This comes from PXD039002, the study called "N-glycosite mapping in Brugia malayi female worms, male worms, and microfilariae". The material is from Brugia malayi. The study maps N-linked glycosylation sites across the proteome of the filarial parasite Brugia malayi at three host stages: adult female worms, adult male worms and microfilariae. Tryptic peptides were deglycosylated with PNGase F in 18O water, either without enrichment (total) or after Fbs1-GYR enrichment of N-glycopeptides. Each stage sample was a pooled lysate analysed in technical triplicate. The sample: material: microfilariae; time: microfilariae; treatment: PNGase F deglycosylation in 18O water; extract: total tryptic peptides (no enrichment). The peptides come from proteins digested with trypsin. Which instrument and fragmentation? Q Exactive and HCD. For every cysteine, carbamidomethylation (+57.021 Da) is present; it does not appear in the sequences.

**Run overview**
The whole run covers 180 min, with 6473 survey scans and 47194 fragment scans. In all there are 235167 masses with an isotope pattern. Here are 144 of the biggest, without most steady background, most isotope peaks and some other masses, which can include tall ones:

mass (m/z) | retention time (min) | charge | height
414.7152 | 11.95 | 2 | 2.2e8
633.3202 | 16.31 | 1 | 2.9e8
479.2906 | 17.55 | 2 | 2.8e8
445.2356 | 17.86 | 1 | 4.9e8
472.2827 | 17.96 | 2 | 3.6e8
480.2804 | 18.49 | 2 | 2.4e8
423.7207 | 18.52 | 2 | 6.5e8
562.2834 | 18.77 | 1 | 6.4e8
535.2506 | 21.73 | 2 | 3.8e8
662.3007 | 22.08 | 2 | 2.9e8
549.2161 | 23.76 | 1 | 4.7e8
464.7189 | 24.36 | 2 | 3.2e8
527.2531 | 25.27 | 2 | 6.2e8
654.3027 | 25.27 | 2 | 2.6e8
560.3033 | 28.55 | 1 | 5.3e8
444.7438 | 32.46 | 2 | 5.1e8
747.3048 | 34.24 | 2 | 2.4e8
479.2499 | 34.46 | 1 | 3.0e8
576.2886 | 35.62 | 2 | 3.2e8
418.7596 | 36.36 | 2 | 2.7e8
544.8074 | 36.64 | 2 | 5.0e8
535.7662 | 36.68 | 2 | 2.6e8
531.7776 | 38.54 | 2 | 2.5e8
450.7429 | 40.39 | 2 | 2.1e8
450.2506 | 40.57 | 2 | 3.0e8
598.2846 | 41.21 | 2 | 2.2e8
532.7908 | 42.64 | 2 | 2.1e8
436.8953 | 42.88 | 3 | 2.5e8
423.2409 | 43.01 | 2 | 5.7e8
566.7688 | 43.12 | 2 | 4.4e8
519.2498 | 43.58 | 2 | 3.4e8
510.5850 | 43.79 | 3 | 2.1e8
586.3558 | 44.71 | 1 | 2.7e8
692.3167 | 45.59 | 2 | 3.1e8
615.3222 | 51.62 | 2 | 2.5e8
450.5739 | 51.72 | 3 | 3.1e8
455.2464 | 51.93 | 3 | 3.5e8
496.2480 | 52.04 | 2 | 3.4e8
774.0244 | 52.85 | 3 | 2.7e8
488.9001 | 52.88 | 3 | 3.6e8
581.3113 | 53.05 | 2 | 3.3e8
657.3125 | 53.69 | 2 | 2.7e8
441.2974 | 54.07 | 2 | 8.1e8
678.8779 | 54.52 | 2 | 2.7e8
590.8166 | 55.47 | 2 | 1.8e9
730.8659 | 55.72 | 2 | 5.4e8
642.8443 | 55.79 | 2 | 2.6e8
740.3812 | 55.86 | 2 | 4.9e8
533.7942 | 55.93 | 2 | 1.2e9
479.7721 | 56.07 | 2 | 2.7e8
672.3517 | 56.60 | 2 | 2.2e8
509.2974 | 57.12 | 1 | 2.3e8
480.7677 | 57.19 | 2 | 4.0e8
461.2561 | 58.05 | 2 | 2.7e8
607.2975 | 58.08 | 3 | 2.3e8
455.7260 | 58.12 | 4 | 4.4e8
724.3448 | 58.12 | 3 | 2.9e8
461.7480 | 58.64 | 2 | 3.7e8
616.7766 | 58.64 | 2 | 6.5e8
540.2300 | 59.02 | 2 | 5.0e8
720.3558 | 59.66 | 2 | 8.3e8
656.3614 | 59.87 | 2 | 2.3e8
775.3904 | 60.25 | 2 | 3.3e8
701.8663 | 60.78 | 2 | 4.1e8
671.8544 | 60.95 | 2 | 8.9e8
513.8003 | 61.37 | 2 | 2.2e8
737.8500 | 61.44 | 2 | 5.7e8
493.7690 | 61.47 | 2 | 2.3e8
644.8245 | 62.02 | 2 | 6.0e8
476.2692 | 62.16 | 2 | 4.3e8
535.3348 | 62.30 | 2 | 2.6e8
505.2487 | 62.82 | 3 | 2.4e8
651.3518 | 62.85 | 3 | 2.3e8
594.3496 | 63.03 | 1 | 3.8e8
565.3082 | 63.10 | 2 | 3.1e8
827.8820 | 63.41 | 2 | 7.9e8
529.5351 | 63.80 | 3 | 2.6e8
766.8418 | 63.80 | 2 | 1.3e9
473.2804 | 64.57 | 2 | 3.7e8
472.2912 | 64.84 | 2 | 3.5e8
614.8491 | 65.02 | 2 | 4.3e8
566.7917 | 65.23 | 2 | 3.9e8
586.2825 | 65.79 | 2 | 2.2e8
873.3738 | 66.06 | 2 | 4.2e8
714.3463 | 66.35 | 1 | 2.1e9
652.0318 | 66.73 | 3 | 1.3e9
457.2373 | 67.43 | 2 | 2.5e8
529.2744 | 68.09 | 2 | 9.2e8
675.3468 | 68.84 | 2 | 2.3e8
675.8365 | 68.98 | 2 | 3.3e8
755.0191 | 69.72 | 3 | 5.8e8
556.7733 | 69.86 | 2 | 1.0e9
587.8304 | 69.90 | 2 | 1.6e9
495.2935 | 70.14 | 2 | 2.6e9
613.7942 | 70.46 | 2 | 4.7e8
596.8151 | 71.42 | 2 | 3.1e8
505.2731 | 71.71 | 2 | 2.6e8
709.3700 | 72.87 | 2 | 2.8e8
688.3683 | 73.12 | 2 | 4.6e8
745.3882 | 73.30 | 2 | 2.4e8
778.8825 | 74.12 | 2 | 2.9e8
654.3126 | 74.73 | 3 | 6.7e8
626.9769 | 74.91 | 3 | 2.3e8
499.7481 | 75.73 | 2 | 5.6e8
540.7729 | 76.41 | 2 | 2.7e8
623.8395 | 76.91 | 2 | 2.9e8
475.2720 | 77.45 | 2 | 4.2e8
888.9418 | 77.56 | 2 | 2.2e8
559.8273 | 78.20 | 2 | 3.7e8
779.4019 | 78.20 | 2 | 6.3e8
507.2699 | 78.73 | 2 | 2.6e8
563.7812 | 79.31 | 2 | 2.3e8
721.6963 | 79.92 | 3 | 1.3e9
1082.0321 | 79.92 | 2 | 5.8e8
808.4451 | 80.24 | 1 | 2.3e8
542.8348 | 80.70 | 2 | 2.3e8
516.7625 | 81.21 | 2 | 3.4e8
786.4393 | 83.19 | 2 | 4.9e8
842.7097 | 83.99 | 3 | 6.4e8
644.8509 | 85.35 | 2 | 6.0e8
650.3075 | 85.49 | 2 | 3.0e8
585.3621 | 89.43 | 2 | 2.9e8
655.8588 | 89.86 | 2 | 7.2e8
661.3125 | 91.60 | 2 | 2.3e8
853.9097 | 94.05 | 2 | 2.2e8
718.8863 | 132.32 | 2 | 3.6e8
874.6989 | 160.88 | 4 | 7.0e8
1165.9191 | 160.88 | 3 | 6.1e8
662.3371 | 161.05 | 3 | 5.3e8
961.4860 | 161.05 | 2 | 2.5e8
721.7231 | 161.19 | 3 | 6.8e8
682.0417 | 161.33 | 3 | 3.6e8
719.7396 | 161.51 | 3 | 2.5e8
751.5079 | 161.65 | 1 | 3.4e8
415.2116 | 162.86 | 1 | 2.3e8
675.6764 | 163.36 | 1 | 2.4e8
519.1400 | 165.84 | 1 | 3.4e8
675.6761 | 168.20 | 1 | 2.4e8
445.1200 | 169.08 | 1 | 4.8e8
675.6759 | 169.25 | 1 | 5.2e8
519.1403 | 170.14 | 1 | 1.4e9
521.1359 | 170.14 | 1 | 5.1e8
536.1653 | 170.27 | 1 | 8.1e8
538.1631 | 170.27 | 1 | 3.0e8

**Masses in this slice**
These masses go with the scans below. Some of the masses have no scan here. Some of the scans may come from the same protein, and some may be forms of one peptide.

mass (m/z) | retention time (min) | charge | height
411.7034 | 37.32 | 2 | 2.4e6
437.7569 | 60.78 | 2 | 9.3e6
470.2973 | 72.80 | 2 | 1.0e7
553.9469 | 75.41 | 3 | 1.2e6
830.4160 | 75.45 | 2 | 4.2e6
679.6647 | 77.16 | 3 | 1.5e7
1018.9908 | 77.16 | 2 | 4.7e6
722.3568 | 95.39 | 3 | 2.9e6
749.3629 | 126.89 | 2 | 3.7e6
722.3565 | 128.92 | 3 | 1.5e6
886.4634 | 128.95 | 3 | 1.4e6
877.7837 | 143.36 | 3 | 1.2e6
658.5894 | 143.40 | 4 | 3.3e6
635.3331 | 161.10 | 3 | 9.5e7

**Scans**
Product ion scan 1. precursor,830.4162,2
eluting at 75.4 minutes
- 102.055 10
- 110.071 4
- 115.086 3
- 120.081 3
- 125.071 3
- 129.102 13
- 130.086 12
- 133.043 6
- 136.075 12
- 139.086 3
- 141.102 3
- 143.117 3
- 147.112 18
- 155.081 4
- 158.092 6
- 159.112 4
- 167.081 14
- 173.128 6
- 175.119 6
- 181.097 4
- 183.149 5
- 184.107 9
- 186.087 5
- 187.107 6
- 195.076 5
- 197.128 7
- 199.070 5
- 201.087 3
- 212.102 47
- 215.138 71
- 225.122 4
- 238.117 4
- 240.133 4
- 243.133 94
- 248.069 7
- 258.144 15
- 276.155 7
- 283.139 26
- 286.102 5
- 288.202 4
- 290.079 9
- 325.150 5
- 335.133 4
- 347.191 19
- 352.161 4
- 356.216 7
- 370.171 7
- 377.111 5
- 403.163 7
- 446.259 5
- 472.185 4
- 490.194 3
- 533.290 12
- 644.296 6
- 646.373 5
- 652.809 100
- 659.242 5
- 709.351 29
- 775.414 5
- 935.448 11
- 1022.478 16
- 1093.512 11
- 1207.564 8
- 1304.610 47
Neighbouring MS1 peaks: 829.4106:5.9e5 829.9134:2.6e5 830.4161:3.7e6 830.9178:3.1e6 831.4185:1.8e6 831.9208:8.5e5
Sequence: LEIPNASCELSVAEK
ID confidence: secure, 99%
Annotation: immonium E = 102.055; y1-18 = 129.102; y1-17 = 130.086; immonium C(cam) = 133.043; y1 = 147.112; internal NA-28 = 158.092; internal SV-28 = 159.112; internal PN-28 = 184.107; internal NA = 186.087; internal SV = 187.107; internal AE = 201.087; internal PN = 212.102; a2 = 215.138; b2-18 = 225.122; b2 = 243.133; internal SC = 248.069; y2-18 = 258.144; y2 = 276.155; internal PNA = 283.139; internal CE = 290.079; y3 = 347.191; b3 = 356.216; internal PNAS = 370.171; internal SCE = 377.111; internal CEL = 403.163; y4 = 446.259; internal SCEL = 490.194; y5 = 533.290; y12-17^2+ = 644.296; y6 = 646.373; y12^2+ = 652.809; internal PNASCE = 659.242; y13^2+ = 709.351; y7 = 775.414; y8 = 935.448; y9 = 1022.478; y10 = 1093.512; y11 = 1207.564; y12 = 1304.610

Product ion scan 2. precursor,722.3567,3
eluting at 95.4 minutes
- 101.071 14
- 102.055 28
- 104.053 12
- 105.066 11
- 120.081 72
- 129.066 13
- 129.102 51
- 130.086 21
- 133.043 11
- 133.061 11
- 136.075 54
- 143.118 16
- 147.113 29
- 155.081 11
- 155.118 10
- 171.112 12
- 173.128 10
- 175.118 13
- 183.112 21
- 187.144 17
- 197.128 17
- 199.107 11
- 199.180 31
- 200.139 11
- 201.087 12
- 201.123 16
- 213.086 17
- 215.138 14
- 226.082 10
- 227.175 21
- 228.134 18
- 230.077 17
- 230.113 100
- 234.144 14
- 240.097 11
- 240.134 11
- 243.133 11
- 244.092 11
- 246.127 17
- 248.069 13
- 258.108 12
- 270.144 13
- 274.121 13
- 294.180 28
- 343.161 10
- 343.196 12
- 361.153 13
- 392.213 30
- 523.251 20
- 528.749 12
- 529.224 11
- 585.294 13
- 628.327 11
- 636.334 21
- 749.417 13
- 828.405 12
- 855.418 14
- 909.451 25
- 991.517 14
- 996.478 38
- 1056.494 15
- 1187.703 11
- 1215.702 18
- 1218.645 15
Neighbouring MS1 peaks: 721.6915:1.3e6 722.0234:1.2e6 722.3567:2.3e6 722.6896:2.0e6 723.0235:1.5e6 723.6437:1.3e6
Sequence: KQELEAENNLSCLINDFK
ID confidence: secure, 99%
Annotation: immonium Q = 101.071; immonium E = 102.055; b2-18^2+ = 120.081; y1-18 = 129.102; y1-17 = 130.086; immonium C(cam) = 133.043; y1 = 147.113; b2-17 = 240.134; y2 = 294.180; internal IND = 343.161; internal LSC = 361.153; y4 = 523.251; b9^2+ = 528.749; b10^2+ = 585.294; b5 = 628.327; y5 = 636.334; y6 = 749.417; b7 = 828.405; y7 = 909.451; y8 = 996.478; b9 = 1056.494

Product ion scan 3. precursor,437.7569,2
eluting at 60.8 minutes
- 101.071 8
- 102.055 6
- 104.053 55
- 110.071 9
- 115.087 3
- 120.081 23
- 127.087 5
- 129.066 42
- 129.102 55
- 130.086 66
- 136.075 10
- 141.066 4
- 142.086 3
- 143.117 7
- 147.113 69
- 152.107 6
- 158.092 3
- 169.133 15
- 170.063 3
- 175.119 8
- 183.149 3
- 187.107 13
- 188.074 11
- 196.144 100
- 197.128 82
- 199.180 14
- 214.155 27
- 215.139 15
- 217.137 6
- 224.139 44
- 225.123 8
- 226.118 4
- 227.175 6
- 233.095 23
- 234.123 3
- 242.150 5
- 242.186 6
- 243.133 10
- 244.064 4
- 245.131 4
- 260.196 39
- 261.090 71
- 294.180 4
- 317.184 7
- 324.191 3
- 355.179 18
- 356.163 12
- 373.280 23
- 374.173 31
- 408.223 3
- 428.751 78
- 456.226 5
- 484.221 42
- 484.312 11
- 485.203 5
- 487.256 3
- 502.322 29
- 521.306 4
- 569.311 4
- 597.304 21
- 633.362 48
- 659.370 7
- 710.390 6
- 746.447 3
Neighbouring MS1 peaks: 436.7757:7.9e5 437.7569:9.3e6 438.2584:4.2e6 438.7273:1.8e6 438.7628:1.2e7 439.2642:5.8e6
Sequence: QIMELLK
ID confidence: secure, 99%
Annotation: a1 = 101.071; immonium E = 102.055; immonium M = 104.053; y1-18 = 129.102; y1-17 = 130.086; y1 = 147.113; internal LL-28 = 199.180; a2 = 214.155; internal EL-28 = 215.139; internal IM-28 = 217.137; b2-18 = 224.139; b2-17 = 225.123; internal LL = 227.175; internal ME-28 = 233.095; b2 = 242.150; y2-18 = 242.186; internal EL = 243.133; internal IM = 245.131; y2 = 260.196; internal ME = 261.090; y5^2+ = 317.184; b3-18 = 355.179; b3-17 = 356.163; y3 = 373.280; internal IME = 374.173; precursor-18^2+ = 428.751; b4-18 = 484.221; y4-18 = 484.312; b4-17 = 485.203; internal IMEL = 487.256; y4 = 502.322; b5-18 = 597.304; y5 = 633.362; b6-18 = 710.390; y6 = 746.447

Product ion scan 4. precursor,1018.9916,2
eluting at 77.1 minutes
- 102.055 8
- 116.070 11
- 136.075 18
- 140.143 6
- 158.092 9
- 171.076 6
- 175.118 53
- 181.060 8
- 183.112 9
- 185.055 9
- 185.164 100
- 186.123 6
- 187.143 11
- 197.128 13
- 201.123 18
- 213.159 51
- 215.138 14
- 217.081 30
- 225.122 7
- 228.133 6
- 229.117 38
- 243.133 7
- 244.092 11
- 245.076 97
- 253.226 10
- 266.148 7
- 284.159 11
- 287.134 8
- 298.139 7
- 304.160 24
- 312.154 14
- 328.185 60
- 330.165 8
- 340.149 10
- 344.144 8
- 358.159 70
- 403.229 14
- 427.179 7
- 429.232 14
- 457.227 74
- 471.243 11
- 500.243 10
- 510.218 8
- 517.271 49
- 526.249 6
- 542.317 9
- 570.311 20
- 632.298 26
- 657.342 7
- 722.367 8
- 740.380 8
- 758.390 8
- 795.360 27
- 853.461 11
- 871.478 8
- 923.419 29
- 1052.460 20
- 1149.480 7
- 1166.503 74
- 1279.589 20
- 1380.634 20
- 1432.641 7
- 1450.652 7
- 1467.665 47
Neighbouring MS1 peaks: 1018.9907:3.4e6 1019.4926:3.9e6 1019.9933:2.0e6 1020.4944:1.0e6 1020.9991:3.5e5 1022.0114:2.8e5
Sequence: VIDEISTLNEQYDNVER
ID confidence: secure, 99%
Annotation: immonium E = 102.055; immonium Y = 136.075; y1-17 = 158.092; y1 = 175.118; internal IS-18 = 183.112; a2 = 185.164; internal TL-28 = 187.143; internal TL-18 = 197.128; internal IS = 201.123; b2 = 213.159; internal TL = 215.138; internal DE-28 = 217.081; internal EI-18 = 225.122; internal LN = 228.133; internal ID = 229.117; internal EI = 243.133; internal NE = 244.092; internal DE = 245.076; y2-17 = 287.134; y2 = 304.160; internal EIS-18 = 312.154; b3 = 328.185; internal EIS = 330.165; internal IDE-18 = 340.149; internal IDE = 358.159; y3 = 403.229; a4 = 429.232; b4 = 457.227; internal IDEI = 471.243; y4-17 = 500.243; y4 = 517.271; a5 = 542.317; b5 = 570.311; y5 = 632.298; b6 = 657.342; b7-18 = 740.380; b7 = 758.390; y6 = 795.360; b8-18 = 853.461; b8 = 871.478; y7 = 923.419; y8 = 1052.460; y9-17 = 1149.480; y9 = 1166.503; y10 = 1279.589; y11 = 1380.634; y12 = 1467.665

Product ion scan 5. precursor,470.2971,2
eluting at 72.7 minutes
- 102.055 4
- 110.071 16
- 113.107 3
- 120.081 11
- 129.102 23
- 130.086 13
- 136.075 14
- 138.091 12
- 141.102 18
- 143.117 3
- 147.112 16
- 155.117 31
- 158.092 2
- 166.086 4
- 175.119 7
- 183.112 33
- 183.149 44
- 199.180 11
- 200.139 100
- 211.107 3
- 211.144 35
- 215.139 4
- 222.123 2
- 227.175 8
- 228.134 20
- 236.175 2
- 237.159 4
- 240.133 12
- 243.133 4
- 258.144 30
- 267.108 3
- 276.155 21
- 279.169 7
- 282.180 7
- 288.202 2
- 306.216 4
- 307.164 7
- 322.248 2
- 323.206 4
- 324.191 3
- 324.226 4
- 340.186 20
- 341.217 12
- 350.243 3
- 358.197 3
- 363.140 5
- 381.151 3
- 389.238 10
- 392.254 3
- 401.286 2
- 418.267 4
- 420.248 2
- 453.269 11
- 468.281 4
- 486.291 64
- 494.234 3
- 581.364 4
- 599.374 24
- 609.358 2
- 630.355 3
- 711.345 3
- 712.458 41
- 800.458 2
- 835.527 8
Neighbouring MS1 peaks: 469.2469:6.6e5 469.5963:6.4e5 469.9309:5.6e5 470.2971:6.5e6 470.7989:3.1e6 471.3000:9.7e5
Sequence: NLLLPLEK
ID confidence: secure, 99%
Annotation: immonium E = 102.055; y1-18 = 129.102; y1-17 = 130.086; y1 = 147.112; internal LP-28 = 183.149; internal LL-28 = 199.180; a2 = 200.139; b2-17 = 211.107; internal LP = 211.144; internal LE-28 = 215.139; internal LL = 227.175; b2 = 228.134; internal LE = 243.133; y2-18 = 258.144; y2 = 276.155; b3-18 = 323.206; b3-17 = 324.191; internal LLP = 324.226; internal PLE = 340.186; b3 = 341.217; y3 = 389.238; internal LPLE = 453.269; y4-18 = 468.281; y4 = 486.291; y5-18 = 581.364; y5 = 599.374; y6 = 712.458

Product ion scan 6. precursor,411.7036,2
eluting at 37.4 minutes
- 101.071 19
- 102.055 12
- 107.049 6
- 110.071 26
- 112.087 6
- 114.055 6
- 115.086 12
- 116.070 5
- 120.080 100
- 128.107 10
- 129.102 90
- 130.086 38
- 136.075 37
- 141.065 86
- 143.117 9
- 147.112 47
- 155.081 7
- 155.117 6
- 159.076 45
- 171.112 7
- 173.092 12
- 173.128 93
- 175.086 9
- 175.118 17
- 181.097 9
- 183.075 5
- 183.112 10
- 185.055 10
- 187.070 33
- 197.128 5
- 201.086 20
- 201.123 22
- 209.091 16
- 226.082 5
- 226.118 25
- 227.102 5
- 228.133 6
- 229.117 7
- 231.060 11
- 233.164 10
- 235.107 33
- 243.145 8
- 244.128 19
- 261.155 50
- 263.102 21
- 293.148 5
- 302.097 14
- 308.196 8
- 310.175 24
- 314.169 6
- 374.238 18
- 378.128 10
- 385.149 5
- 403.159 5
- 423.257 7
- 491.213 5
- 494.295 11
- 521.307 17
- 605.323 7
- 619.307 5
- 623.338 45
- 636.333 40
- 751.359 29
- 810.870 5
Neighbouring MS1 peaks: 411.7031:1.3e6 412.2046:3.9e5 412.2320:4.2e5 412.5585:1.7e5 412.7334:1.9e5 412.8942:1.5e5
Sequence: ADDFLNK
ID confidence: secure, 99%
Annotation: immonium F = 120.080; y1-18 = 129.102; y1-17 = 130.086; y1 = 147.112; a2 = 159.076; b2 = 187.070; y2-18 = 243.145; y2-17 = 244.128; y2 = 261.155; b3 = 302.097; y3 = 374.238; internal DDF = 378.128; internal DDFL = 491.213; y4 = 521.307; y5-17 = 619.307; y5 = 636.333; y6 = 751.359

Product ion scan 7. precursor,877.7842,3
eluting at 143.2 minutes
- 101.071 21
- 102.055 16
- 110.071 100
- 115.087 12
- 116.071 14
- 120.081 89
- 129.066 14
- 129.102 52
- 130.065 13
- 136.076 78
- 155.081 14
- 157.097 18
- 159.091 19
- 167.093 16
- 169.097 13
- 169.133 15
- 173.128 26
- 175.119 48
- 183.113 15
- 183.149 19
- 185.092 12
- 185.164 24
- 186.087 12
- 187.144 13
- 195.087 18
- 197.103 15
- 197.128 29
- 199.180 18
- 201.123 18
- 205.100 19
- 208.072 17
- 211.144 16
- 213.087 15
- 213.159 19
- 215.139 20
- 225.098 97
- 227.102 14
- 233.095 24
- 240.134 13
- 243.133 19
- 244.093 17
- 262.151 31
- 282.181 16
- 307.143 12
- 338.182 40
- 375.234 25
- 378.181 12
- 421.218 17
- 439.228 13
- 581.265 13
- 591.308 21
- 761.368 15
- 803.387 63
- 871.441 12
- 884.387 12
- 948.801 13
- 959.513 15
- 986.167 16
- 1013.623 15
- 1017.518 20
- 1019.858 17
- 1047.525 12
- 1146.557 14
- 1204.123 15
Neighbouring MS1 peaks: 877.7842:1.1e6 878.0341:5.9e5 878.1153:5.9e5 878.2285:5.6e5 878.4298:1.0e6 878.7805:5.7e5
Sequence: SHLTVLQDAYDKLETIPDTDSLR via the M+1 peak
ID confidence: probable, 90%
Annotation: immonium Q = 101.071; immonium E = 102.055; immonium H = 110.071; immonium Y = 136.076; y1 = 175.119; a2 = 197.103; b2 = 225.098; b3 = 338.182; y3 = 375.234; b4-18 = 421.218; b4 = 439.228; y5 = 591.308; y7 = 803.387; precursor-18^3+ = 871.441; y9 = 1017.518; y10 = 1146.557

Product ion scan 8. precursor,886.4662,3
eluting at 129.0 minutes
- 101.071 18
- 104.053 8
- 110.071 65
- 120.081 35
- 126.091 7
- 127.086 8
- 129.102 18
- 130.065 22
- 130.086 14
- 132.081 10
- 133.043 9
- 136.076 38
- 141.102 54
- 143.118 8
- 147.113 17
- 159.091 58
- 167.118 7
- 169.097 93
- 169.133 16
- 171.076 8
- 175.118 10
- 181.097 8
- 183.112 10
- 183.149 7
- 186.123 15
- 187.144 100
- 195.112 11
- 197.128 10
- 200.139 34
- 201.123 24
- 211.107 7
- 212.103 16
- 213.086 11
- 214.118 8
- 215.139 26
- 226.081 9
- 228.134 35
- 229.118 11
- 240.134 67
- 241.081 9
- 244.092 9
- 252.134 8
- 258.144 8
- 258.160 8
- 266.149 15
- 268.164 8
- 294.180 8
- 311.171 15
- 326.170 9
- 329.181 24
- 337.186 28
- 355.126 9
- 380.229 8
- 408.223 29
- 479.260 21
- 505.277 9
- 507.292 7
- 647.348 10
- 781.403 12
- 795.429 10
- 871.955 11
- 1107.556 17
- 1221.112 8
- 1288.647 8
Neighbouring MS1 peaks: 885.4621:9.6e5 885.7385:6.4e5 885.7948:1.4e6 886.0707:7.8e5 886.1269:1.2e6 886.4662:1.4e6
Sequence: TINIEENVVQNLPN[Deamidated]YHSAINIMK via the M+2 peak
ID confidence: outside chance, 35%
Annotation: immonium Q = 101.071; immonium M = 104.053; immonium H = 110.071; y1-18 = 129.102; y1-17 = 130.086; immonium Y = 136.076; y1 = 147.113; a2 = 187.144; b2-18 = 197.128; b2 = 215.139; b3-18 = 311.171; internal LPN[Deamidated] = 326.170; b3 = 329.181; y4 = 505.277; y15^2+ = 871.955; y19^2+ = 1107.556; y21^2+ = 1221.112; y11 = 1288.647

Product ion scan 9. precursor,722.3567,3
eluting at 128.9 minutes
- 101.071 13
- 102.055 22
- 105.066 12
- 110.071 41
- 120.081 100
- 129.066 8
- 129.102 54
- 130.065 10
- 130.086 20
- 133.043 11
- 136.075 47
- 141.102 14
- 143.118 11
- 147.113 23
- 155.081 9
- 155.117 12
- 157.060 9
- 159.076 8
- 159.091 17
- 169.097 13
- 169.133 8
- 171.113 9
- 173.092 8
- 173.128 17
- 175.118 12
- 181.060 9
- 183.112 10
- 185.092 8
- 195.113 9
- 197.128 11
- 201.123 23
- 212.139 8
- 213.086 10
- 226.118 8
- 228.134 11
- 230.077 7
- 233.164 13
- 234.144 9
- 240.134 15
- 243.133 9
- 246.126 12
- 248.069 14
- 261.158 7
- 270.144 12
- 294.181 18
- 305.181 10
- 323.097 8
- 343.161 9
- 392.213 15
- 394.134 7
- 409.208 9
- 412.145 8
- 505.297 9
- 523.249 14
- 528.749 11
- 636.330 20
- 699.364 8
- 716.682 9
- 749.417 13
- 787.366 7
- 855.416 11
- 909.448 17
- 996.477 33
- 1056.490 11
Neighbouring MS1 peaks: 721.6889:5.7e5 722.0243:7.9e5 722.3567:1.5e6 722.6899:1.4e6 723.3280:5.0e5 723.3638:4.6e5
The same precursor as scan 2, but 33 min later. Shared peaks include that scan's b9^2+, y1, y2, y4, y5, y6, y7 and y8.
Sequence: KQELEAENNLSCLINDFK
ID confidence: secure, 99%
Annotation: immonium Q = 101.071; immonium E = 102.055; b2-18^2+ = 120.081; y1-18 = 129.102; y1-17 = 130.086; immonium C(cam) = 133.043; y1 = 147.113; b3-17^2+ = 185.092; b2-17 = 240.134; y2 = 294.181; internal IND = 343.161; y3 = 409.208; y4 = 523.249; b9^2+ = 528.749; y5 = 636.330; b6 = 699.364; precursor-17^3+ = 716.682; y6 = 749.417; y7 = 909.448; y8 = 996.477; b9 = 1056.490

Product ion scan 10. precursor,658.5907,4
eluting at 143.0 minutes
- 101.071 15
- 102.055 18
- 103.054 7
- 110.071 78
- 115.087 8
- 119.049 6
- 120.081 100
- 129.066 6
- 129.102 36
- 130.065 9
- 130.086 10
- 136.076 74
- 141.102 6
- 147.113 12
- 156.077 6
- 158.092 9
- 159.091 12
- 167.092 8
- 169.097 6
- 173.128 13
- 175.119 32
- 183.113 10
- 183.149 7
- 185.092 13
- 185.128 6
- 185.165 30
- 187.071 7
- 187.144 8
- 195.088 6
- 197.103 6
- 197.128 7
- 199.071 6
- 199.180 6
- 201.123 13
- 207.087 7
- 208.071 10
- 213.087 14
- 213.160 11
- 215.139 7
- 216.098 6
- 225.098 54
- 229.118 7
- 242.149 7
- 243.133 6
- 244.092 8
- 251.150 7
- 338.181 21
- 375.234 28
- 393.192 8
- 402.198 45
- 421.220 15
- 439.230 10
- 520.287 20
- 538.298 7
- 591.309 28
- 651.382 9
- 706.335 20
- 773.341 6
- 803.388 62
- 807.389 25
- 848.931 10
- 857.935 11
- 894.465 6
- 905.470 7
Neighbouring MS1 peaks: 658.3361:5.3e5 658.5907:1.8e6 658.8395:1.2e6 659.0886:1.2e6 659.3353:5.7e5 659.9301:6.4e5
Sequence: SHLTVLQDAYDKLETIPDTDSLR via the M+1 peak
ID confidence: secure, 99%
Annotation: immonium Q = 101.071; immonium E = 102.055; immonium H = 110.071; immonium Y = 136.076; y1-17 = 158.092; internal TV-28 = 173.128; y1 = 175.119; internal TV-18 = 183.113; internal PD-28 = 185.092; internal VL-28 = 185.165; internal DA = 187.071; internal LT-28 = 187.144; a2 = 197.103; internal LT-18 = 197.128; internal TV = 201.123; b2-18 = 207.087; internal PD = 213.087; internal VL = 213.160; internal LT = 215.139; internal QD-28 = 216.098; b2 = 225.098; internal LQ = 242.149; internal LE = 243.133; internal QD = 244.092; internal HL = 251.150; b3 = 338.181; y3 = 375.234; y7-18^2+ = 393.192; y7^2+ = 402.198; b4-18 = 421.220; b4 = 439.230; b5-18 = 520.287; b5 = 538.298; y5 = 591.309; b6 = 651.382; y6 = 706.335; y7 = 803.388; b15-18^2+ = 848.931; b15^2+ = 857.935; b8 = 894.465; b16-18^2+ = 905.470

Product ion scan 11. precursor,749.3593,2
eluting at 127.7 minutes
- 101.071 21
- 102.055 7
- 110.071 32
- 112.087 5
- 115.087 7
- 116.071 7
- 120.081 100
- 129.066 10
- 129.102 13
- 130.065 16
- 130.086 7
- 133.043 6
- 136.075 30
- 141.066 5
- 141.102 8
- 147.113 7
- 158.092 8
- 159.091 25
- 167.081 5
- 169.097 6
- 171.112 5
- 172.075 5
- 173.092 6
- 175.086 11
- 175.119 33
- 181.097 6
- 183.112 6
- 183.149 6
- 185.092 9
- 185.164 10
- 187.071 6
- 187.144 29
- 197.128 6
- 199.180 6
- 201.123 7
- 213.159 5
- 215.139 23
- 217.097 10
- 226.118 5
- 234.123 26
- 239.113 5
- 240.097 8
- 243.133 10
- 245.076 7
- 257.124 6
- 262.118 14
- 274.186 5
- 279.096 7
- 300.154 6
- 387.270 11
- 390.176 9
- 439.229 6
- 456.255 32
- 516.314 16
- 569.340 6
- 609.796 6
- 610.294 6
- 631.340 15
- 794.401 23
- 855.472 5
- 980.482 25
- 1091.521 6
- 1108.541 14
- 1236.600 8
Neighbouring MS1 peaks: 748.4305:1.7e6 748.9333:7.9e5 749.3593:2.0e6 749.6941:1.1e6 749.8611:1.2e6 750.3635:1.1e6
Sequence: NFQQWYDELVR
ID confidence: secure, 99%
Annotation: immonium Q = 101.071; immonium E = 102.055; immonium R-17 = 112.087; immonium F = 120.081; immonium Y = 136.075; y1-17 = 158.092; immonium W = 159.091; y1 = 175.119; internal LV-28 = 185.164; internal LV = 213.159; internal EL-28 = 215.139; a2 = 234.123; internal EL = 243.133; internal DE = 245.076; internal QQ = 257.124; b2 = 262.118; y2 = 274.186; internal YD = 279.096; y3 = 387.270; b3 = 390.176; y4 = 516.314; y9-18^2+ = 609.796; y9-17^2+ = 610.294; y5 = 631.340; y6 = 794.401; y7 = 980.482; y8-17 = 1091.521; y8 = 1108.541; y9 = 1236.600

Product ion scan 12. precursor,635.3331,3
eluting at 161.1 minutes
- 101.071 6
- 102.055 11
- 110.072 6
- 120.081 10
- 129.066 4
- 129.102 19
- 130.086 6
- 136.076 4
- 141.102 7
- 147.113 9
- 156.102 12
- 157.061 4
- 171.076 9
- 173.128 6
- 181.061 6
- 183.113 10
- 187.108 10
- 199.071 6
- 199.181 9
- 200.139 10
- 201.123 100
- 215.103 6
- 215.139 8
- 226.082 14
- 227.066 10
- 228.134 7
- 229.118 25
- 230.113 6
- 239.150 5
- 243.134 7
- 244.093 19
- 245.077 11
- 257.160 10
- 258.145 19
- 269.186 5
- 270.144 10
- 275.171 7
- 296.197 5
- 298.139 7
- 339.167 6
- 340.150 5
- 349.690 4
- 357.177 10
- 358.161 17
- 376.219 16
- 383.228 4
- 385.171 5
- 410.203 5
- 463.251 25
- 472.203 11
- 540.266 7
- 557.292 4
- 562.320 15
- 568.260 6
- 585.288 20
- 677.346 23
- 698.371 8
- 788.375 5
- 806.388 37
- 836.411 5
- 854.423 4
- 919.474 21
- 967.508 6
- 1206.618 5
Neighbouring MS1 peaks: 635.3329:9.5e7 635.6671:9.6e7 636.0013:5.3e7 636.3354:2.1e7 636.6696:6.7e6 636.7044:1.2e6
Sequence: DIENLLSSLIEDVSTQK
ID confidence: secure, 99%
Annotation: immonium Q = 101.071; immonium E = 102.055; y1-18 = 129.102; y1-17 = 130.086; y1 = 147.113; internal VS = 187.108; internal NL-28 = 200.139; a2 = 201.123; internal DV = 215.103; internal IE-28 = 215.139; internal EN-18 = 226.082; internal ED-18 = 227.066; internal NL = 228.134; b2 = 229.118; internal TQ = 230.113; internal IE = 243.134; internal EN = 244.093; internal ED = 245.077; y2-18 = 257.160; y2-17 = 258.145; y2 = 275.171; internal IEN-18 = 339.167; b3-18 = 340.150; internal IEN = 357.177; b3 = 358.161; y3 = 376.219; y4 = 463.251; b4 = 472.203; a5 = 557.292; y5 = 562.320; b5-17 = 568.260; b5 = 585.288; y6 = 677.346; b6 = 698.371; y7-18 = 788.375; y7 = 806.388; b8-18 = 854.423; y8 = 919.474; b9-18 = 967.508; y11 = 1206.618

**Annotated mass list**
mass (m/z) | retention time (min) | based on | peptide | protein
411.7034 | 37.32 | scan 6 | ADDFLNK | Nuclear anchorage defective protein ANC-1, putative (A0A4E9FIL2)
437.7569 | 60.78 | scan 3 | QIMELLK | Nuclear anchorage defective protein ANC-1, putative (A0A4E9FIL2)
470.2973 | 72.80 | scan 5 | NLLLPLEK | Nuclear anchorage defective protein ANC-1, putative (A0A4E9FIL2)
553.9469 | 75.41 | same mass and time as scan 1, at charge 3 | LEIPNASCELSVAEK | Nuclear anchorage defective protein ANC-1, putative (A0A4E9FIL2)
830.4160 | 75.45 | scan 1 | LEIPNASCELSVAEK | Nuclear anchorage defective protein ANC-1, putative (A0A4E9FIL2)
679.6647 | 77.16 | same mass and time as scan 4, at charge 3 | VIDEISTLNEQYDNVER | Nuclear anchorage defective protein ANC-1, putative (A0A4E9FIL2)
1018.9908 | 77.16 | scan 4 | VIDEISTLNEQYDNVER | Nuclear anchorage defective protein ANC-1, putative (A0A4E9FIL2)
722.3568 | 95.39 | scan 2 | KQELEAENNLSCLINDFK | Nuclear anchorage defective protein ANC-1, putative (A0A4E9FIL2)
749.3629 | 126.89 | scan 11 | NFQQWYDELVR | Nuclear anchorage defective protein ANC-1, putative (A0A4E9FIL2)
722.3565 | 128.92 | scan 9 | KQELEAENNLSCLINDFK | Nuclear anchorage defective protein ANC-1, putative (A0A4E9FIL2)
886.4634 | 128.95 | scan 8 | TINIEENVVQNLPN[Deamidated]YHSAINIMK via the M+2 peak (only a guess) | Nuclear anchorage defective protein ANC-1, putative (A0A4E9FIL2), if the peptide is right
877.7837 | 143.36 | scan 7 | SHLTVLQDAYDKLETIPDTDSLR via the M+1 peak | Nuclear anchorage defective protein ANC-1, putative (A0A4E9FIL2)
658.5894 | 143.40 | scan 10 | SHLTVLQDAYDKLETIPDTDSLR via the M+1 peak | Nuclear anchorage defective protein ANC-1, putative (A0A4E9FIL2)
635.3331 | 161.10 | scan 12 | DIENLLSSLIEDVSTQK | Nuclear anchorage defective protein ANC-1, putative (A0A4E9FIL2)

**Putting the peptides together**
- Scans 1, 2, 3, 4, 5, 6, 7, 9, 10, 11 and 12: 9 peptides of Nuclear anchorage defective protein ANC-1, putative (Bm11366, A0A4E9FIL2). These scans cover residues 2073-2079, 2112-2128, 2274-2296, 2299-2315, 2348-2362, 2407-2417, 2419-2436, 2535-2541 and 2595-2602 of its 9829 residues. Scan 8 may belong here too.